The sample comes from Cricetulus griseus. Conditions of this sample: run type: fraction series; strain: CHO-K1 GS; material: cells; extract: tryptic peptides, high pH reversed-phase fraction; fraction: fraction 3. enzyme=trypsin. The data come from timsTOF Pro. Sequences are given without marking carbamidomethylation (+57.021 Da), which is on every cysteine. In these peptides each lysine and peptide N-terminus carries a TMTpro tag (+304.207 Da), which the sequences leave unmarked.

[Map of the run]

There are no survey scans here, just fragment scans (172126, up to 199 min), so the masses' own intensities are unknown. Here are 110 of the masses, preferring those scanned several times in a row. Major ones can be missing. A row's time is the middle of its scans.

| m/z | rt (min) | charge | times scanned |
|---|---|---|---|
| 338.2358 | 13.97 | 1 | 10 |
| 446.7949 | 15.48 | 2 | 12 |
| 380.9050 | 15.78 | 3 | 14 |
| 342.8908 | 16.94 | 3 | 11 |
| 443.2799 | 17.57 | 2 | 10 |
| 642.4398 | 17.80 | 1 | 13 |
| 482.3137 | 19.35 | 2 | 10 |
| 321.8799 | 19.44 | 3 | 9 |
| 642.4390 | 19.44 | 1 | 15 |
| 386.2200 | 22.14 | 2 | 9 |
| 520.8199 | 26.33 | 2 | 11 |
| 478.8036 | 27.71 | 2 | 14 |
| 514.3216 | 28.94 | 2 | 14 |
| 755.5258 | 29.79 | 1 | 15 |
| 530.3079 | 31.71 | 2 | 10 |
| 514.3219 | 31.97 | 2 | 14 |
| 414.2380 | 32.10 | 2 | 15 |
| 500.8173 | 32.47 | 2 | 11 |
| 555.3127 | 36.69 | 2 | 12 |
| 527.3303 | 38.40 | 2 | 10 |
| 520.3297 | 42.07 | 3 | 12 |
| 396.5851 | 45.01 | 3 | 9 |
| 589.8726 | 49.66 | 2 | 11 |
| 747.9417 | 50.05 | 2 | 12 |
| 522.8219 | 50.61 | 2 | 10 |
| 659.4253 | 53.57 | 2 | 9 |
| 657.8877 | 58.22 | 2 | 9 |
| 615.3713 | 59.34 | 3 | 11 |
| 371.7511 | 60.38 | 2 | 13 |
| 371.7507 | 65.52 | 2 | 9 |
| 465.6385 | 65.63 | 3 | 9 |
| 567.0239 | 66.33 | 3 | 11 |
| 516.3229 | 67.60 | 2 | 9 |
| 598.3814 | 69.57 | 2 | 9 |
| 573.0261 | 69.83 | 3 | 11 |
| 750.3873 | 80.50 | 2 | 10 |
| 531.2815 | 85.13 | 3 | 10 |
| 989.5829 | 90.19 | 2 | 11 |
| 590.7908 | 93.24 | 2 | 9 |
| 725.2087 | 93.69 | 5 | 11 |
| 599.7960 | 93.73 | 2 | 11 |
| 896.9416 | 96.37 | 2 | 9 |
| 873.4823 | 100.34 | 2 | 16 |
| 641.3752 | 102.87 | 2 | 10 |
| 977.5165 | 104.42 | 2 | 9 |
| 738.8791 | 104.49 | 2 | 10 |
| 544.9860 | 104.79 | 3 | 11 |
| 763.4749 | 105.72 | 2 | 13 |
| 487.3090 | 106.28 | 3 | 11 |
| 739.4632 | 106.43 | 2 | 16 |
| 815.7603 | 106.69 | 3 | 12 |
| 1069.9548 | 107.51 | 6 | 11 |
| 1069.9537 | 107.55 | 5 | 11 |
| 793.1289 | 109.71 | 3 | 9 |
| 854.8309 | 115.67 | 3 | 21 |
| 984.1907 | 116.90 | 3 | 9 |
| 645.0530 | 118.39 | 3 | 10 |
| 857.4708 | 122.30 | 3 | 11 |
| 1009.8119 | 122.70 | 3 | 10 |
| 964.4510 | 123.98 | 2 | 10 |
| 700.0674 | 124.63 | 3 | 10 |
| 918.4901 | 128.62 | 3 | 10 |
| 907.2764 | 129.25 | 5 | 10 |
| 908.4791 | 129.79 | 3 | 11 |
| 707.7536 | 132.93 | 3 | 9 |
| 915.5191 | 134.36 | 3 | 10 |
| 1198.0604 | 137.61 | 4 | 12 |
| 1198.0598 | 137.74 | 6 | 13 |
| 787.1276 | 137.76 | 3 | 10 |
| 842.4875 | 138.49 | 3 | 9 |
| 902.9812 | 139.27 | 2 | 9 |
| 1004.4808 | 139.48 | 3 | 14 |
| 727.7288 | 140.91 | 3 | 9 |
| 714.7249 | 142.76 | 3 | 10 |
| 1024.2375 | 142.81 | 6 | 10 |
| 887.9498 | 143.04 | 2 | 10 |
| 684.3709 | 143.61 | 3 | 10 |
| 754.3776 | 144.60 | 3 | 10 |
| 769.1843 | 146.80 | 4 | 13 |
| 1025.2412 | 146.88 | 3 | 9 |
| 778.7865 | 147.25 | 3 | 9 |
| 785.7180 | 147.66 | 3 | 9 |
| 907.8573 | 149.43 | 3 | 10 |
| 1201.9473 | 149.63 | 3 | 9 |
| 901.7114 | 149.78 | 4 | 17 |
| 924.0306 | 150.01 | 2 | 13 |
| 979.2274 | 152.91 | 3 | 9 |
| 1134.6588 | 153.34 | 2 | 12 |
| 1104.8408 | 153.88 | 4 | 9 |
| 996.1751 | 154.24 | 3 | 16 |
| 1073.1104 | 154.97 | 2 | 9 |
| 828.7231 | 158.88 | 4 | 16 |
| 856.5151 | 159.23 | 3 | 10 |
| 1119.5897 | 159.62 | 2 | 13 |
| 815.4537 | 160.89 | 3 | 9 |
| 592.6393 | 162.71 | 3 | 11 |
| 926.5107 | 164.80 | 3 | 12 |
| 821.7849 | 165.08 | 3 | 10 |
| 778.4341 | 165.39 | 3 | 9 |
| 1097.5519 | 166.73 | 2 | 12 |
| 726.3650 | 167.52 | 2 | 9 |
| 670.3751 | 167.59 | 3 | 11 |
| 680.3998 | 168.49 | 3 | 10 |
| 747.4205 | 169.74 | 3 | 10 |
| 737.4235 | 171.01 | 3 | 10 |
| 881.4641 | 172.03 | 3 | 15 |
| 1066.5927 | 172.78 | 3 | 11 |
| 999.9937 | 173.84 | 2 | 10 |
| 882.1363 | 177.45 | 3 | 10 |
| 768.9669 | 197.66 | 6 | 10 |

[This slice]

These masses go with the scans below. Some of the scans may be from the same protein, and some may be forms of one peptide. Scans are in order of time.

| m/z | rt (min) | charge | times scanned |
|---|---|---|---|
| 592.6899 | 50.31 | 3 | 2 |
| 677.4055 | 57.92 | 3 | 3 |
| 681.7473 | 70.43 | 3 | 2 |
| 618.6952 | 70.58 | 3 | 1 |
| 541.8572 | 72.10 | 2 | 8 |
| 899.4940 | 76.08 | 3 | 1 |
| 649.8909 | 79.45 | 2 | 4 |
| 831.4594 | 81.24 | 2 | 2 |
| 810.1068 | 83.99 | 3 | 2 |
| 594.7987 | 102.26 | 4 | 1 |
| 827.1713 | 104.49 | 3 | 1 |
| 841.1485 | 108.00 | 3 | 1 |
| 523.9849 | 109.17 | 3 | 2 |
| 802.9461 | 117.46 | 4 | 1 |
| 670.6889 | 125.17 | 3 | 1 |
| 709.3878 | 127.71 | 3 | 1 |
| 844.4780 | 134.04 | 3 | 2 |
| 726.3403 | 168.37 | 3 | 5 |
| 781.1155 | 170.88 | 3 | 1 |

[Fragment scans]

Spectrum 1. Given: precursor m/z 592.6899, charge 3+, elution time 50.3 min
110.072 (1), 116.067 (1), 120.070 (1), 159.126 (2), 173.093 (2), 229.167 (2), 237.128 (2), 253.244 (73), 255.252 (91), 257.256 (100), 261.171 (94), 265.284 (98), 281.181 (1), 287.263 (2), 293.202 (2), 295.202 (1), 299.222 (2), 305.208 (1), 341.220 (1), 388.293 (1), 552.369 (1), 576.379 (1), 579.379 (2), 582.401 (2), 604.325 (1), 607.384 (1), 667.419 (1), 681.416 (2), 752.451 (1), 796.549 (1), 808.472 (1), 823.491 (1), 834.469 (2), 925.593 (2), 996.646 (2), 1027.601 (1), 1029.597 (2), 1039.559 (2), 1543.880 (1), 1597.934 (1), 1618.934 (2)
Fragment annotation: {"y(7)": 1039.56, "y(3)": 681.42, "a(3)": 925.59, "y(5)": 823.49, "y(4)": 752.45, "a(2)": 796.55, "y(2)": 552.37}
Putative peptide: KSEAAETK (90%)
Protein: MAP7 domain-containing protein 1 isoform X2 (Map7d1, A0A9J7FCK6)

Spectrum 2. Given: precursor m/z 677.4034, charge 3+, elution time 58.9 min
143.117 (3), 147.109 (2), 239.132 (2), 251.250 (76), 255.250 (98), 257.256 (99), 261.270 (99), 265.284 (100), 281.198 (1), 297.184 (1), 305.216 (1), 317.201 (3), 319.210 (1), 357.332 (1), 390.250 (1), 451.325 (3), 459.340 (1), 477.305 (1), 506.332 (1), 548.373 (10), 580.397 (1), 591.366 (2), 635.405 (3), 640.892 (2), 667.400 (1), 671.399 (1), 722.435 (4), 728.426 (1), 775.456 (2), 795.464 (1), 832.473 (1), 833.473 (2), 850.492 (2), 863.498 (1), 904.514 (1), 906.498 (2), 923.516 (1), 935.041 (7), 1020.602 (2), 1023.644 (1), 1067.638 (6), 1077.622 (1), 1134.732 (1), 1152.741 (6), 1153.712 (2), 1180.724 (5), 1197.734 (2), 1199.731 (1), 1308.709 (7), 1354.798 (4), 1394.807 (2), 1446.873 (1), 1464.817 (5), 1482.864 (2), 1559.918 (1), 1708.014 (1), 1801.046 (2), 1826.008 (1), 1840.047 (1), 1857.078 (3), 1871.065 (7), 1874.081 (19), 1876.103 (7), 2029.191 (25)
Fragment annotation: {"y(2)": 548.37, "b(5)": 1067.64, "b(6)": 1180.72, "b(9)-H2O": 1464.82, "y(4)": 722.44, "y(3)": 635.41, "y(1)": 451.33, "b(9)": 1482.86, "y(5)-NH3": 833.47, "y(5)": 850.49, "y(7)": 1020.60, "y(5)-H2O": 832.47, "intact tag": 305.22, "b(3)^2": 477.31, "y(8)": 1077.62, "precursor-H2O^3": 671.40}
Putative peptide: KSEGGIQSSPK (90%)
Protein: NADH dehydrogenase [ubiquinone] flavoprotein 3, mitochondrial (Ndufv3, G3HLE5)

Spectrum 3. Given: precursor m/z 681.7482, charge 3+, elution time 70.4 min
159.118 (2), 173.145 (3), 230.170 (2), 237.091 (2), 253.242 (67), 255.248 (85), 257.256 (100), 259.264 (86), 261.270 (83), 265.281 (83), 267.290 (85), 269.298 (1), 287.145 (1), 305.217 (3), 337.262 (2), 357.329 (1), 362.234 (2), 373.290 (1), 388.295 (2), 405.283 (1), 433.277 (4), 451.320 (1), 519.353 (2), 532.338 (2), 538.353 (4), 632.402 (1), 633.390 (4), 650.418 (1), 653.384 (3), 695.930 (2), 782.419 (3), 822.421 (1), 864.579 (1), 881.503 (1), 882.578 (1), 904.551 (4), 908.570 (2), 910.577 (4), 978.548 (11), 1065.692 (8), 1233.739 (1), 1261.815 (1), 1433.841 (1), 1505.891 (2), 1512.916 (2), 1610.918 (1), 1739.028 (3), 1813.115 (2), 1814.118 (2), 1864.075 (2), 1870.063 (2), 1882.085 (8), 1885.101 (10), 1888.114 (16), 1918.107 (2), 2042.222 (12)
Fragment annotation: {"y(6)": 978.55, "b(5)": 1065.69, "b(4)": 633.39, "b(2)": 433.28, "y(2)": 538.35, "y(4)": 782.42, "y(3)": 653.38, "intact tag": 305.22, "b(9)": 1505.89, "b(3)": 532.34, "b(1)": 362.23, "b(8)^2": 695.93, "y(5)": 881.50, "b(7)": 1261.82, "a(2)": 405.28, "y(1)": 451.32}
Putative peptide: GAVTKPVEDSK (90%)
Protein: NADH dehydrogenase [ubiquinone] flavoprotein 3, mitochondrial (Ndufv3, G3HLE5)

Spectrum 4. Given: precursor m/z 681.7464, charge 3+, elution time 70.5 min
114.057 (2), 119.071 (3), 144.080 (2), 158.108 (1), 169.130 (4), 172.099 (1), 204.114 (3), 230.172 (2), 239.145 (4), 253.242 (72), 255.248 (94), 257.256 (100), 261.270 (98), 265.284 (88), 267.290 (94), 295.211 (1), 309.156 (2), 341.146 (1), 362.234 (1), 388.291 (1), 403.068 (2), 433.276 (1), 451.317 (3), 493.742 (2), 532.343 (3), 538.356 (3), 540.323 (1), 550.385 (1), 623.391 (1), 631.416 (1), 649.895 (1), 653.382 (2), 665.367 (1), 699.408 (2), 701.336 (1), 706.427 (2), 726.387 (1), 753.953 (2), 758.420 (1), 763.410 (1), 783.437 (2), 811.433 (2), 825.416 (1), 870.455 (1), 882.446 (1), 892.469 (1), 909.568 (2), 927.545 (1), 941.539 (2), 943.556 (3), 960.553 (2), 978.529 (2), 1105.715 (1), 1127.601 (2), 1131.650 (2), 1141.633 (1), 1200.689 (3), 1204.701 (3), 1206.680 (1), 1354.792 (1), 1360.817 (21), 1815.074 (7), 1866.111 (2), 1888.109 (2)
The same precursor as scan 3 and at about the same time. Recurring here: scan 3's b(1), b(2), b(3), y(1), y(2), y(3) and y(6).
Fragment annotation: {"y(2)": 538.36, "b(3)": 532.34, "y(1)": 451.32, "y(3)": 653.38, "y(6)": 978.53, "b(7)^2": 631.42, "b(2)": 433.28, "b(1)": 362.23}
Putative peptide: GAVTKPVEDSK (90%)
Protein: NADH dehydrogenase [ubiquinone] flavoprotein 3, mitochondrial (Ndufv3, G3HLE5)

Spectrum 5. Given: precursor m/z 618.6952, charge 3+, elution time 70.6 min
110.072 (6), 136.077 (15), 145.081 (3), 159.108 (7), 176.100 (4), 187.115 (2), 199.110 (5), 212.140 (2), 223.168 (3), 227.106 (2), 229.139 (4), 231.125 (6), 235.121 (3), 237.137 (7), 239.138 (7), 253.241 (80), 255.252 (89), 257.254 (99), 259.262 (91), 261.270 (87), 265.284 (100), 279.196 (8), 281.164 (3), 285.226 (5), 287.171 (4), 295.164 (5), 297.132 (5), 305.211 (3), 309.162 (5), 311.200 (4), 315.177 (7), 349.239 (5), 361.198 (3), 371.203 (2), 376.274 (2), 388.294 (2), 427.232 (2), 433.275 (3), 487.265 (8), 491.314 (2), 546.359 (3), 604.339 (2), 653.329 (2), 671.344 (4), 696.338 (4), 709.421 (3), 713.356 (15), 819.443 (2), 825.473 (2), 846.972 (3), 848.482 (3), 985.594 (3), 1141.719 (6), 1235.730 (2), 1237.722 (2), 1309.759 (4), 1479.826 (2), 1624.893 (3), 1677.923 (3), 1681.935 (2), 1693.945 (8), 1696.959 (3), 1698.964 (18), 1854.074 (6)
Fragment annotation: {"y(7)": 713.36, "immonium Y": 136.08, "y(5)": 487.27, "precursor": 1854.07, "b(5)": 1141.72, "y(7)-NH3": 696.34, "b(4)": 709.42, "b(3)": 546.36, "b(2)": 433.28}
Putative peptide: AGLYKPEASGPR (90%)
Protein: NADH dehydrogenase [ubiquinone] flavoprotein 3, mitochondrial (Ndufv3, G3HLE5)

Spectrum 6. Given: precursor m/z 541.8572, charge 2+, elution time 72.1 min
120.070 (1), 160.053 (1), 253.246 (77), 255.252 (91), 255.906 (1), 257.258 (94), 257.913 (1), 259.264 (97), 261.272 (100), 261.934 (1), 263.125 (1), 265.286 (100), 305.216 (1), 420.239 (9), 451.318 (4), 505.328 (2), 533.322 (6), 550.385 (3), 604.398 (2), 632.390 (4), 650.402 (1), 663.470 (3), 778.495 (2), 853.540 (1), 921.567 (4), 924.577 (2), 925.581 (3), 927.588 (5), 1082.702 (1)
Fragment annotation: none
Putative peptide: unidentified

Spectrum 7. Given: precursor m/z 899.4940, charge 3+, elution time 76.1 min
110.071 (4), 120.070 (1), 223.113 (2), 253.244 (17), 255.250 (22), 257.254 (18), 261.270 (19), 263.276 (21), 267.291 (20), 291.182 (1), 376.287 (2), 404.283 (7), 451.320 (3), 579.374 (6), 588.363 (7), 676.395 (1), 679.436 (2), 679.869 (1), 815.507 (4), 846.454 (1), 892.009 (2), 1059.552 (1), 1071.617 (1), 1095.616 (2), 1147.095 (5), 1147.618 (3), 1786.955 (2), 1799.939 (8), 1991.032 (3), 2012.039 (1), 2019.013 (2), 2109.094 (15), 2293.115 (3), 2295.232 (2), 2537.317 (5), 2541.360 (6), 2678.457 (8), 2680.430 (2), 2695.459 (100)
Fragment annotation: {"y(17)": 2109.09, "b(1)": 404.28, "b(3)": 588.36, "y(2)": 579.37, "y(19)^2": 1147.10, "y(4)": 815.51, "immonium H": 110.07, "y(1)": 451.32, "a(17)": 1991.03, "a(1)": 376.29, "b(17)": 2019.01, "y(14)": 1786.96, "b(8)": 1095.62, "y(6)": 1071.62, "y(16)": 2012.04, "b(18)^2": 1059.55, "y(9)^2": 679.87}
Putative peptide: VPSPPQGQGSVSEAQQHVQK (99%)
Protein: NADH dehydrogenase [ubiquinone] flavoprotein 3, mitochondrial (Ndufv3, G3HLE5)

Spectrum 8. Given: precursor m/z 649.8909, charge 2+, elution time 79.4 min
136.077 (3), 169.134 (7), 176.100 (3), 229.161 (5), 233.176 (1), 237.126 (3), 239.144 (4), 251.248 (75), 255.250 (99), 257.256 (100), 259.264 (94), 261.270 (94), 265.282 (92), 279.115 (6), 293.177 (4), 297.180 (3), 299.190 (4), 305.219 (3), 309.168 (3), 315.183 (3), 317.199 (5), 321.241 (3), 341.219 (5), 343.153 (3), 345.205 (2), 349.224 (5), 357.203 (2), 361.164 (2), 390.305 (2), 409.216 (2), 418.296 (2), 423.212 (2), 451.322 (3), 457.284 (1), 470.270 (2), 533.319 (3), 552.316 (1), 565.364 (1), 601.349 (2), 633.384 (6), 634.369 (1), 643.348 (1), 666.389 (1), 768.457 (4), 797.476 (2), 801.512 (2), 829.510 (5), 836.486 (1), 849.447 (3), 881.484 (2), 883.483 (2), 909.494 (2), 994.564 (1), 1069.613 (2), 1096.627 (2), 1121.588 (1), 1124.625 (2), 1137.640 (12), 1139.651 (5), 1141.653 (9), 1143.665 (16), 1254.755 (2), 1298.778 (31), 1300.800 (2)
Fragment annotation: {"b(4)": 633.38, "b(6)": 829.51, "a(6)": 801.51, "y(4)": 470.27, "y(9)": 881.48, "b(1)": 418.30, "a(1)": 390.31, "y(5)-NH3": 552.32, "y(6)": 666.39}
Putative peptide: LTGGPVPTPR (90%)
Protein: NADH dehydrogenase [ubiquinone] flavoprotein 3, mitochondrial (Ndufv3, G3HLE5)

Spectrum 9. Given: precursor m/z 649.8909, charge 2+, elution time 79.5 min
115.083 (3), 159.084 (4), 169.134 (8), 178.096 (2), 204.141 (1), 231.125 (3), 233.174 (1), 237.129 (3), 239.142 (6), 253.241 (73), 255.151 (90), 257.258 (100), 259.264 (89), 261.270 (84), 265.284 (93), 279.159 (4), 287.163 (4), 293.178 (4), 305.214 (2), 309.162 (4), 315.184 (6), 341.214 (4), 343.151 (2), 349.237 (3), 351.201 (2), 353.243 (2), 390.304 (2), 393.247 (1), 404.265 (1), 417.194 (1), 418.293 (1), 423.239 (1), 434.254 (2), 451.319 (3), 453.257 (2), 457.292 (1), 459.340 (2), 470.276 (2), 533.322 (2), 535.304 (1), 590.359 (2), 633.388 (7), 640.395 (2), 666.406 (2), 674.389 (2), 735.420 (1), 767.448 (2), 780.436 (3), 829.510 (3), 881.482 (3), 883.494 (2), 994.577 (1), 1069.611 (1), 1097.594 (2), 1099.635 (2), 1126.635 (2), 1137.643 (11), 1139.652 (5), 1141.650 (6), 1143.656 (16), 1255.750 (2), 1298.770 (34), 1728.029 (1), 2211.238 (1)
The same precursor as scan 8 and at about the same time. Shared peaks include scan 8's b(1), b(4), b(6), y(4) and y(9).
Fragment annotation: {"precursor": 1298.77, "b(4)": 633.39, "b(6)": 829.51, "y(8)": 780.44, "y(9)": 881.48, "intact tag": 305.21, "a(1)": 390.30, "y(4)": 470.28, "b(1)": 418.29}
Putative peptide: LTGGPVPTPR (90%)
Protein: NADH dehydrogenase [ubiquinone] flavoprotein 3, mitochondrial (Ndufv3, G3HLE5)

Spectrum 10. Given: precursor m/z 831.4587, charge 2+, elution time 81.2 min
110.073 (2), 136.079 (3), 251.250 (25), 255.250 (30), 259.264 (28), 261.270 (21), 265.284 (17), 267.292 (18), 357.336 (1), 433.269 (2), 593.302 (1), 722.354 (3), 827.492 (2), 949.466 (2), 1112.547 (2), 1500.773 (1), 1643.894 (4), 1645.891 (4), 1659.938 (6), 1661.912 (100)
Fragment annotation: {"precursor": 1661.91, "b(3)": 722.35, "y(4)": 827.49, "b(6)": 1112.55, "b(1)": 433.27, "b(5)": 949.47, "b(2)": 593.30}
Putative peptide: QCEINYVK (90%)
Protein: Protein FRG1 (Frg1, A0A3L7IJ78)

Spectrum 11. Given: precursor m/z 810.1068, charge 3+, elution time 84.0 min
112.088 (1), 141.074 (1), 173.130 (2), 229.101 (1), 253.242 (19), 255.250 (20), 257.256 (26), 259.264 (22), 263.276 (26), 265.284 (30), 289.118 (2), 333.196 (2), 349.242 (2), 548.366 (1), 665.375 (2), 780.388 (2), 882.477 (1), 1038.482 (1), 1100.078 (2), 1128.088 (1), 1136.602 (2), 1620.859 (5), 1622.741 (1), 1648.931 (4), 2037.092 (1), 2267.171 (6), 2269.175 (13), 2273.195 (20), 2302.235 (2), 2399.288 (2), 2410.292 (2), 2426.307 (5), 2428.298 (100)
Fragment annotation: {"precursor": 2428.30, "y(13)": 1648.93, "b(4)": 780.39, "y(2)": 548.37, "immonium R-NH3": 112.09, "y(14)^2": 882.48, "b(7)": 1038.48, "y(16)": 2037.09}
Putative peptide: SCIDGNSGTSIQSLRPK (90%)
Protein: 1-acylglycerol-3-phosphate O-acyltransferase ABHD5 (H671_4g12878, A0A061I386)

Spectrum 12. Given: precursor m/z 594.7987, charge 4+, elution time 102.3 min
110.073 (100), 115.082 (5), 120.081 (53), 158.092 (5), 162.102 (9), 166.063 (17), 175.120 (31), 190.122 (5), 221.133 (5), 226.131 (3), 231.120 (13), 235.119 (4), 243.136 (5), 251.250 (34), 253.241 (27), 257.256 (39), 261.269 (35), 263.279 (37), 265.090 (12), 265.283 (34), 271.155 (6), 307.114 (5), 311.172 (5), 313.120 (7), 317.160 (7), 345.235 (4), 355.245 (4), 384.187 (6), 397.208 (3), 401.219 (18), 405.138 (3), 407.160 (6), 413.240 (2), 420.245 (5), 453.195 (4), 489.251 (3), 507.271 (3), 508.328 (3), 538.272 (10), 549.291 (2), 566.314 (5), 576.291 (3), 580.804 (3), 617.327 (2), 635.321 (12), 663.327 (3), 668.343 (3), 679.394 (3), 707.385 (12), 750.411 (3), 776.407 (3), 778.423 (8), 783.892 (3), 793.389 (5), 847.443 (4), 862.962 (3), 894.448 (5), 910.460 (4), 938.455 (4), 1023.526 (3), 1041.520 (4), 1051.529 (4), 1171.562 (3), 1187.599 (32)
Fragment annotation: {"immonium H": 110.07, "immonium F": 120.08, "y(1)": 175.12, "y(3)": 401.22, "y(5)": 635.32, "b(4)": 707.39, "y(4)": 538.27, "b(5)": 778.42, "y(3)-NH3": 384.19, "y(7)": 793.39, "b(1)": 420.25, "y(1)-NH3": 158.09, "y(8)": 894.45, "a(3)": 566.31, "PH internal": 235.12, "b(7)": 1051.53, "y(9)": 1041.52, "b(6)": 938.46, "a(6)": 910.46, "b(3)-H2O": 576.29, "a(4)": 679.39, "y(7)^2": 397.21, "b(9)^2": 668.34, "b(2)": 507.27, "y(11)^2": 663.33, "y(10)-NH3": 1171.56, "y(5)-H2O": 617.33}
Putative peptide: DSSLACIHFFTGTPHPER (99%)
Protein: Secernin-3 (Scrn3, G3IJH6)

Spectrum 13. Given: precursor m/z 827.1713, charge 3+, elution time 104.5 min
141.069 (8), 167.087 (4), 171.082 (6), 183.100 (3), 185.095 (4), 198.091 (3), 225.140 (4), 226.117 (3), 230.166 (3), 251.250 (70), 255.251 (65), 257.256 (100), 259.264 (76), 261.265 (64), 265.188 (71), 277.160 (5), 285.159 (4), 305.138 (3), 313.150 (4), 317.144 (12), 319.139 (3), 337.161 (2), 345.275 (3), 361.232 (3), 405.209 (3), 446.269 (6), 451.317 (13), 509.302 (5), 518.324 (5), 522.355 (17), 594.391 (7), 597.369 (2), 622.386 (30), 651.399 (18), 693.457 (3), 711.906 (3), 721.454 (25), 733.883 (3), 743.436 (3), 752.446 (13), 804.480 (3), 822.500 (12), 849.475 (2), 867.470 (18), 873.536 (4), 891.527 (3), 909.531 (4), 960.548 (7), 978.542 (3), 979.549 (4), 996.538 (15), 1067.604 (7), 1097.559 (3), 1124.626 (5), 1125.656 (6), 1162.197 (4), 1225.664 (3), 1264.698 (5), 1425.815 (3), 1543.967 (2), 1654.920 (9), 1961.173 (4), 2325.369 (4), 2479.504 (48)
Fragment annotation: {"precursor": 2479.50, "y(1)": 451.32, "b(3)": 518.32, "b(5)": 743.44, "y(3)": 693.46, "b(4)-H2O": 597.37, "b(10)": 1543.97}
Putative peptide: AAAPQVLVGKENLEK (90%)
Protein: NADH dehydrogenase [ubiquinone] flavoprotein 3, mitochondrial (Ndufv3, G3HLE5)
Probably co-isolated: FGIVTSSAGTGTTEDTEAK [z=3] - b(2) 509.30, y(2) 522.36, b(3) 622.39, y(3) 651.40, b(4) 721.45, y(4) 752.45, b(5) 822.50, y(5) 867.47, b(6) 909.53, b(8) 1067.60, y(7) 1097.56, b(9) 1124.63, b(10) 1225.66

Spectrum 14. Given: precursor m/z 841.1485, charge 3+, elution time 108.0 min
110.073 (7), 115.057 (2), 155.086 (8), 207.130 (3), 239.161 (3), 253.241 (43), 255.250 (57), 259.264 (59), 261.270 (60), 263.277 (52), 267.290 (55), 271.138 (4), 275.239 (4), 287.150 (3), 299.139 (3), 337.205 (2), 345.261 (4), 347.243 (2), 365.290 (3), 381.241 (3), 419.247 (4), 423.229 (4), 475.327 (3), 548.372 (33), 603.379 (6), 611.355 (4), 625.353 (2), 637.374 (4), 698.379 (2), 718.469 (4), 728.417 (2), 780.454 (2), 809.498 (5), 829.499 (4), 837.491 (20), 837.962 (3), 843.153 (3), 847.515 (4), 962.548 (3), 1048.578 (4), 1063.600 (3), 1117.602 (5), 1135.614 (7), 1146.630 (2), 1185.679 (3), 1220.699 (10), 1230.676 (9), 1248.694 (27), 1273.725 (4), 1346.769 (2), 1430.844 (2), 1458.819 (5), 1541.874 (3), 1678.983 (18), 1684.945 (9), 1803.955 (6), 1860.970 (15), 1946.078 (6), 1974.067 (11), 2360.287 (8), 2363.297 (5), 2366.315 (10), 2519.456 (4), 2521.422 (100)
Fragment annotation: {"precursor": 2521.42, "y(2)": 548.37, "b(11)": 1248.69, "b(6)": 837.49, "b(17)": 1860.97, "b(18)": 1974.07, "a(11)": 1220.70, "y(14)": 1684.95, "b(11)-H2O": 1230.68, "b(10)": 1135.61, "immonium H": 110.07, "b(4)": 603.38, "a(18)": 1946.08, "b(16)": 1803.96, "b(10)-H2O": 1117.60, "b(13)": 1458.82, "a(6)": 809.50, "y(9)": 1273.73, "b(9)": 1048.58, "b(6)^2": 419.25, "y(4)": 718.47, "y(9)^2": 637.37, "y(5)-H2O": 829.50, "y(5)": 847.52, "b(14)-H2O": 1541.87, "y(6)": 962.55, "b(15)^2": 837.96, "y(7)": 1063.60, "b(2)": 475.33, "a(13)": 1430.84, "b(14)^2": 780.45, "y(11)-H2O^2": 728.42}
Putative peptide: AVAGPHPGGSLPLTDEGLPK (99%)
Protein: NADH dehydrogenase [ubiquinone] flavoprotein 3, mitochondrial (Ndufv3, G3HLE5)

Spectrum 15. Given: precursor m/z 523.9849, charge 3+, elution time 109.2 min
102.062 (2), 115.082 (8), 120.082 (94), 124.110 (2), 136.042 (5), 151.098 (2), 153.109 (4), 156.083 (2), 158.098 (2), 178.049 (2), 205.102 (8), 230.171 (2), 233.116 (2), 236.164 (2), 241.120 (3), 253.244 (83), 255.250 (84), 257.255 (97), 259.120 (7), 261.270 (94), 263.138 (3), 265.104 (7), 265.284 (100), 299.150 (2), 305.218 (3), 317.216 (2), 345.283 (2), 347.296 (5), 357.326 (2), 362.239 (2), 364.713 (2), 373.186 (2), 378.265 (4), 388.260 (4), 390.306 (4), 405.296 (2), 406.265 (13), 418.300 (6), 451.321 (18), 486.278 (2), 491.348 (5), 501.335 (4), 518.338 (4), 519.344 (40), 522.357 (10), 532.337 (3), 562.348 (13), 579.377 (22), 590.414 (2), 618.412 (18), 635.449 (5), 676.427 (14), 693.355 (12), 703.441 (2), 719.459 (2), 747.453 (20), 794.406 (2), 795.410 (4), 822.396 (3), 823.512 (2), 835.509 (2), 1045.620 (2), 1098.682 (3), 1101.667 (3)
Fragment annotation: {"immonium F": 120.08, "b(2)": 519.34, "y(2)": 579.38, "b(4)": 747.45, "b(3)": 618.41, "y(1)": 451.32, "y(3)": 676.43, "y(2)-NH3": 562.35, "b(1)": 406.27, "a(2)": 491.35, "a(1)": 378.27, "b(2)-H2O": 501.34, "a(3)": 590.41, "FPQ internal": 373.19, "a(4)": 719.46}
Putative peptide: TLVEFPQK (99%)
Protein: NADH dehydrogenase [ubiquinone] flavoprotein 3, mitochondrial (Ndufv3, G3HLE5)

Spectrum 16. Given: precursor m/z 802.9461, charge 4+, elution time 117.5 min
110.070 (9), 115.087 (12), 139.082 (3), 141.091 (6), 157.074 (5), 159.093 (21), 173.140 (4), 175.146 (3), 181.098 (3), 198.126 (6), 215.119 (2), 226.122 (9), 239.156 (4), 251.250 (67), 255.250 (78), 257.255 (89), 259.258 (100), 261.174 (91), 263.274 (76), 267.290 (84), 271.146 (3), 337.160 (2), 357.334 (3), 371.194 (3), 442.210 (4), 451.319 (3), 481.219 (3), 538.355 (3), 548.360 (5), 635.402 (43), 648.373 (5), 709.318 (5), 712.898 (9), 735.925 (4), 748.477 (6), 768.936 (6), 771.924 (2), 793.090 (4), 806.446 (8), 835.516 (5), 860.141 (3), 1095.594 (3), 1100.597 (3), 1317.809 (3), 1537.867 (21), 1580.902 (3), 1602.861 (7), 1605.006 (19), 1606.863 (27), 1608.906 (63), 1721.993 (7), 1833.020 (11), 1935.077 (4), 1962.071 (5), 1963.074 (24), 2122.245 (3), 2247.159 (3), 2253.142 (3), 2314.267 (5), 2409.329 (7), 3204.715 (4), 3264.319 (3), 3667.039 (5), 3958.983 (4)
Fragment annotation: {"b(9)": 1608.91, "y(3)": 635.40, "b(12)": 1963.07, "immonium W": 159.09, "b(8)": 1537.87, "b(7)^2": 712.90, "y(4)": 748.48, "y(5)": 835.52, "b(6)^2": 648.37, "a(9)": 1580.90, "y(1)": 451.32, "y(2)": 538.36}
Putative peptide: DSVQKEELAPQEPQWSLPSK (99%)
Protein: MAP7 domain-containing protein 1 isoform X2 (Map7d1, A0A9J7FCK6)

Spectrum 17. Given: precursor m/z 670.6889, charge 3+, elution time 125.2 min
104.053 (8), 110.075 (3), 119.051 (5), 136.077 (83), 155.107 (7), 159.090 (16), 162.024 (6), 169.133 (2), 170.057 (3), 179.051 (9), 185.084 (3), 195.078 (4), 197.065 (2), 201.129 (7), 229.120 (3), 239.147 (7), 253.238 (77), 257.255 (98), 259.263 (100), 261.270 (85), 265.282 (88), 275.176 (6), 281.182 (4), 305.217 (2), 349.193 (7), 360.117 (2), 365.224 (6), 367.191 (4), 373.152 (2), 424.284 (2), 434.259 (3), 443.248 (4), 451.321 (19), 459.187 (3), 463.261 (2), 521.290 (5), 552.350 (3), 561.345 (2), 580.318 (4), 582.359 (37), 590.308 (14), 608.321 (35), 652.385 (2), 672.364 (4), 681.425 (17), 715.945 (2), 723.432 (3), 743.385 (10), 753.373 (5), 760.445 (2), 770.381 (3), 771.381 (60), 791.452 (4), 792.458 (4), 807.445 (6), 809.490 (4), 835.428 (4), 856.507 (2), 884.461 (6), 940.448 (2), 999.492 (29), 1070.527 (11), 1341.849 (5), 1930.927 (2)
Fragment annotation: {"immonium Y": 136.08, "b(4)": 771.38, "y(2)": 582.36, "b(3)": 608.32, "b(6)": 999.49, "y(1)": 451.32, "y(3)": 681.43, "b(3)-H2O": 590.31, "b(7)": 1070.53, "a(4)": 743.39, "immonium M": 104.05, "b(5)": 884.46, "b(2)": 521.29, "b(4)-H2O": 753.37, "y(4)": 809.49, "y(4)-NH3": 792.46, "a(3)": 580.32, "b(1)": 434.26}
Putative peptide: ESSYLDAMQVMK (99%)
Protein: Inositol 1,4,5-trisphosphate receptor-interacting protein (Itprip, A0A061I7P0)

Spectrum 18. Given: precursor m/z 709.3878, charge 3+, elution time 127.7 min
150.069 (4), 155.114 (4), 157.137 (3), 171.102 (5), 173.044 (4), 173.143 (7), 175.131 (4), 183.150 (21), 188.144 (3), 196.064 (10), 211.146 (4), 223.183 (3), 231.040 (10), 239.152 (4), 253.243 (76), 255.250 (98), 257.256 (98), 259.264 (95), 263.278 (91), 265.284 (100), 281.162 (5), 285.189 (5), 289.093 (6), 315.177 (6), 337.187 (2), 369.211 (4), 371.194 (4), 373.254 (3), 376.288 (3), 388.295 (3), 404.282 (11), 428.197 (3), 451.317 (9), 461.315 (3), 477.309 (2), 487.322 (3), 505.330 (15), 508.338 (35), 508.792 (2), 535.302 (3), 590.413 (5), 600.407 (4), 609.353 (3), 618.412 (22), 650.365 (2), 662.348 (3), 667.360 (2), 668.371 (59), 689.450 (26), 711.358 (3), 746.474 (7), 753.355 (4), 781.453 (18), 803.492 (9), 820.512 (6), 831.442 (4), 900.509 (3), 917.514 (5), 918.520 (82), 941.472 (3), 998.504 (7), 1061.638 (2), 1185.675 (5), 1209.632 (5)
Fragment annotation: {"b(7)": 918.52, "y(3)": 668.37, "y(2)": 508.34, "b(4)": 689.45, "b(3)": 618.41, "y(4)": 781.45, "b(2)": 505.33, "b(1)": 404.28, "y(1)": 451.32, "b(6)": 803.49, "y(6)": 998.50, "b(5)": 746.47, "b(10)": 1185.68, "a(3)": 590.41, "b(3)-H2O": 600.41, "a(1)": 376.29, "b(7)-H2O": 900.51, "b(2)-H2O": 487.32, "PLGC internal": 428.20}
Putative peptide: VTLAGGDPLGCICGK (99%)
Protein: Inositol 1,4,5-trisphosphate receptor-interacting protein (Itprip, A0A061I7P0)

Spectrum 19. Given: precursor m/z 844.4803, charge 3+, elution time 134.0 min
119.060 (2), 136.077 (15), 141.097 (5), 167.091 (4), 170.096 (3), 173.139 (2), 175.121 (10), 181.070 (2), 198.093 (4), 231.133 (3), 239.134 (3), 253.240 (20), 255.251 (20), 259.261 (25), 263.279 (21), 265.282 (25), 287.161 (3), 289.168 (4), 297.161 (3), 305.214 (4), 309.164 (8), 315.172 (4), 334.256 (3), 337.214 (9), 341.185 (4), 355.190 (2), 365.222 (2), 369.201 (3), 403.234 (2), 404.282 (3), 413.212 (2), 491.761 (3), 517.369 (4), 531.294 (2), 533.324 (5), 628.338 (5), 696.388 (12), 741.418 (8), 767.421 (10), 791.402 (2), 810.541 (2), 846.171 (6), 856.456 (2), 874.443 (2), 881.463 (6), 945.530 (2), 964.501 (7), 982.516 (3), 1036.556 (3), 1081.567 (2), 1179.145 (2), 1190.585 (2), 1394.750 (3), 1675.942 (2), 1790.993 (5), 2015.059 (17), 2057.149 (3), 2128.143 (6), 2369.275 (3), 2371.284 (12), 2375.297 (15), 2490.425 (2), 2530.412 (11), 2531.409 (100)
Fragment annotation: {"precursor": 2531.41, "y(19)": 2015.06, "y(1)": 175.12, "y(7)": 741.42, "y(20)": 2128.14, "b(14)": 1790.99, "b(2)": 517.37, "intact tag": 305.21, "y(13)": 1394.75, "b(1)": 404.28, "b(20)^2": 1179.15, "b(5)": 810.54, "b(15)^2": 945.53, "y(8)": 856.46, "b(13)": 1675.94}
Putative peptide: VLPPVPTEGLRPDDVPALADR (90%)
Protein: 1-acyl-sn-glycerol-3-phosphate acyltransferase (H671_1g3844, G3HZC6)

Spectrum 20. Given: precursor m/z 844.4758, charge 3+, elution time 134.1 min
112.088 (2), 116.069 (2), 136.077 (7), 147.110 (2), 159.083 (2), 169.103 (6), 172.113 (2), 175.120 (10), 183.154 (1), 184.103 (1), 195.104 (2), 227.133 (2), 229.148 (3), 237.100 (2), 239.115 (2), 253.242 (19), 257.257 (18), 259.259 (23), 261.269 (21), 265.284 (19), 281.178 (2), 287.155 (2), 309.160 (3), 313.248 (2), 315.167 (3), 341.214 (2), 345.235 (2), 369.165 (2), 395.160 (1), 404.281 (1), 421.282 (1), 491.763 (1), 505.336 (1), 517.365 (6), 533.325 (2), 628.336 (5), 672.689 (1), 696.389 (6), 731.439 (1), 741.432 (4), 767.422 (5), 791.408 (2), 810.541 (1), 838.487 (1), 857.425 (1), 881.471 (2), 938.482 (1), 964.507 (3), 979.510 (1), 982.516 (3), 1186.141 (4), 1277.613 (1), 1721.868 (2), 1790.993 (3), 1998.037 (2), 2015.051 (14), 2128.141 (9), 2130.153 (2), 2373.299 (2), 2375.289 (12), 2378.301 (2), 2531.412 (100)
The same precursor as scan 19 and at about the same time. The peaks in common include that scan's b(1), b(2), b(5), b(14), y(1), y(7), y(19) and y(20).
Fragment annotation: {"precursor": 2531.41, "y(19)": 2015.05, "y(1)": 175.12, "y(20)": 2128.14, "b(2)": 517.37, "y(7)": 741.43, "b(14)": 1790.99, "y(19)-NH3": 1998.04, "immonium R-NH3": 112.09, "y(16)": 1721.87, "b(1)": 404.28, "b(13)^2": 838.49, "b(5)": 810.54}
Putative peptide: VLPPVPTEGLRPDDVPALADR (90%)
Protein: 1-acyl-sn-glycerol-3-phosphate acyltransferase (H671_1g3844, G3HZC6)

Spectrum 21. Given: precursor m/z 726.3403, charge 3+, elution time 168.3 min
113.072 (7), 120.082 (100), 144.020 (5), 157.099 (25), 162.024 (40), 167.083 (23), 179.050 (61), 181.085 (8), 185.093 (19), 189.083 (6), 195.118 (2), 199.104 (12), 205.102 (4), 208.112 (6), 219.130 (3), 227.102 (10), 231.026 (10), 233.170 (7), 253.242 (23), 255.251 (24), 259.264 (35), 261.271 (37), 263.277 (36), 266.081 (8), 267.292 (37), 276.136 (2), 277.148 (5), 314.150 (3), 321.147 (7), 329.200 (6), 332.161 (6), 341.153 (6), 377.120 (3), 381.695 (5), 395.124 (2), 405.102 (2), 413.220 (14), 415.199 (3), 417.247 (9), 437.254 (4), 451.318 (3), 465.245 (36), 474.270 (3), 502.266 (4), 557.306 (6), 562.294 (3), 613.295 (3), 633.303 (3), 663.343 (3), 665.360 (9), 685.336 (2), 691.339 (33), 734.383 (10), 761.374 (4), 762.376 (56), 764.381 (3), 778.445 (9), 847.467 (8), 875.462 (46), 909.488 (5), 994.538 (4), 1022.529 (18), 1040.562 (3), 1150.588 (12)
Fragment annotation: none
Putative peptide: unknown

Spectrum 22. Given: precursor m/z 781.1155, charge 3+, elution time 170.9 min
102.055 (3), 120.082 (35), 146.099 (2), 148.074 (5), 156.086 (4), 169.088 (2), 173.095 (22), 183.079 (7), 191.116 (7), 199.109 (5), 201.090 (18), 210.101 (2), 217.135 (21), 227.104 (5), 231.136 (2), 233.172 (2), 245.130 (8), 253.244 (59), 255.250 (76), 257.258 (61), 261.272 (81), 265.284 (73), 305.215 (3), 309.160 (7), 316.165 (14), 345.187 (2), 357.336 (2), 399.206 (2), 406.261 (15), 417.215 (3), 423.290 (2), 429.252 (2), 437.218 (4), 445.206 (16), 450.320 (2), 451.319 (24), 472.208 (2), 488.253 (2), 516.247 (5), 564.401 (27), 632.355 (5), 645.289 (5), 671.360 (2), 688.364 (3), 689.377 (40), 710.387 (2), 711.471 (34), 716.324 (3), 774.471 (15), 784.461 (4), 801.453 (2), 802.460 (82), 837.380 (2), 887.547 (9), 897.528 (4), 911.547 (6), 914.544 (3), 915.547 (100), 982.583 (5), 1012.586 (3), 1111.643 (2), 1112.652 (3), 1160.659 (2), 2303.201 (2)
Fragment annotation: {"b(6)": 915.55, "b(5)": 802.46, "b(4)": 689.38, "immonium F": 120.08, "y(3)": 711.47, "y(2)": 564.40, "y(1)": 451.32, "PF-CO internal": 217.14, "PFAE internal": 445.21, "a(5)": 774.47, "b(1)": 406.26, "PFA internal": 316.17, "a(6)": 887.55, "PF internal": 245.13, "y(5)": 911.55, "b(3)": 632.36, "PFAEAE internal": 645.29, "PFAEA internal": 516.25, "PE-CO internal": 199.11, "PE internal": 227.10, "y(6)": 982.58, "b(6)-H2O": 897.53, "b(7)": 1012.59, "immonium E": 102.06, "intact tag": 305.22, "b(4)-H2O": 671.36}
Putative peptide: TPEGLLPFAEAEAFLK (99%)
Protein: MAP7 domain-containing protein 1 isoform X2 (Map7d1, A0A9J7FCK6)

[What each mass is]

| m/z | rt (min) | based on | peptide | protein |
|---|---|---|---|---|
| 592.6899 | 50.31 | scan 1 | KSEAAETK | Map7d1 |
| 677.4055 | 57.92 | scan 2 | KSEGGIQSSPK | Ndufv3 |
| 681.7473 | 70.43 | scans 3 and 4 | GAVTKPVEDSK | Ndufv3 |
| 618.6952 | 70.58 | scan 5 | AGLYKPEASGPR | Ndufv3 |
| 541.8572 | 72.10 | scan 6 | no label | - |
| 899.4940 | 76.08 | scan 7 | VPSPPQGQGSVSEAQQHVQK | Ndufv3 |
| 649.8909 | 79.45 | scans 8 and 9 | LTGGPVPTPR | Ndufv3 |
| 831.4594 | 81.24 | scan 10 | QCEINYVK | Frg1 |
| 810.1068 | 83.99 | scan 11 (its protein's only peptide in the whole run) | SCIDGNSGTSIQSLRPK | 1-acylglycerol-3-phosphate O-acyltransferase ABHD5 (A0A061I386) (rests on one peptide) |
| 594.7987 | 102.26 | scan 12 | DSSLACIHFFTGTPHPER | Scrn3 |
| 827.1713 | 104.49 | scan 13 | AAAPQVLVGKENLEK | Ndufv3 |
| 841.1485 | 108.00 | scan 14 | AVAGPHPGGSLPLTDEGLPK | Ndufv3 |
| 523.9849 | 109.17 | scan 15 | TLVEFPQK | Ndufv3 |
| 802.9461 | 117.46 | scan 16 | DSVQKEELAPQEPQWSLPSK | Map7d1 |
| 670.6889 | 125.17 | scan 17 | ESSYLDAMQVMK | Itprip |
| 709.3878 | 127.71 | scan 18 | VTLAGGDPLGCICGK | Itprip |
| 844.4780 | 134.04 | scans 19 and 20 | VLPPVPTEGLRPDDVPALADR | 1-acyl-sn-glycerol-3-phosphate acyltransferase (G3HZC6) |
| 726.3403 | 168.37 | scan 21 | no label | - |
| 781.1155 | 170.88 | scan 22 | TPEGLLPFAEAEAFLK | Map7d1 |

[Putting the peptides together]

- Scans 1, 16 and 22: 3 peptides of MAP7 domain-containing protein 1 isoform X2 (Map7d1, A0A9J7FCK6). These scans cover residues 721-728, 759-778 and 813-828 of its 841 residues.
- Scans 2, 3, 4, 5, 7, 8, 9, 13, 14 and 15: 8 peptides of NADH dehydrogenase [ubiquinone] flavoprotein 3, mitochondrial (Ndufv3, G3HLE5). These scans cover residues 40-50, 94-113, 119-146, 184-195, 229-239, 296-305 and 338-352 of its 472 residues.
- Scans 17 and 18: 2 peptides of Inositol 1,4,5-trisphosphate receptor-interacting protein (Itprip, A0A061I7P0). These scans cover residues 245-259 and 295-306 of its 556 residues.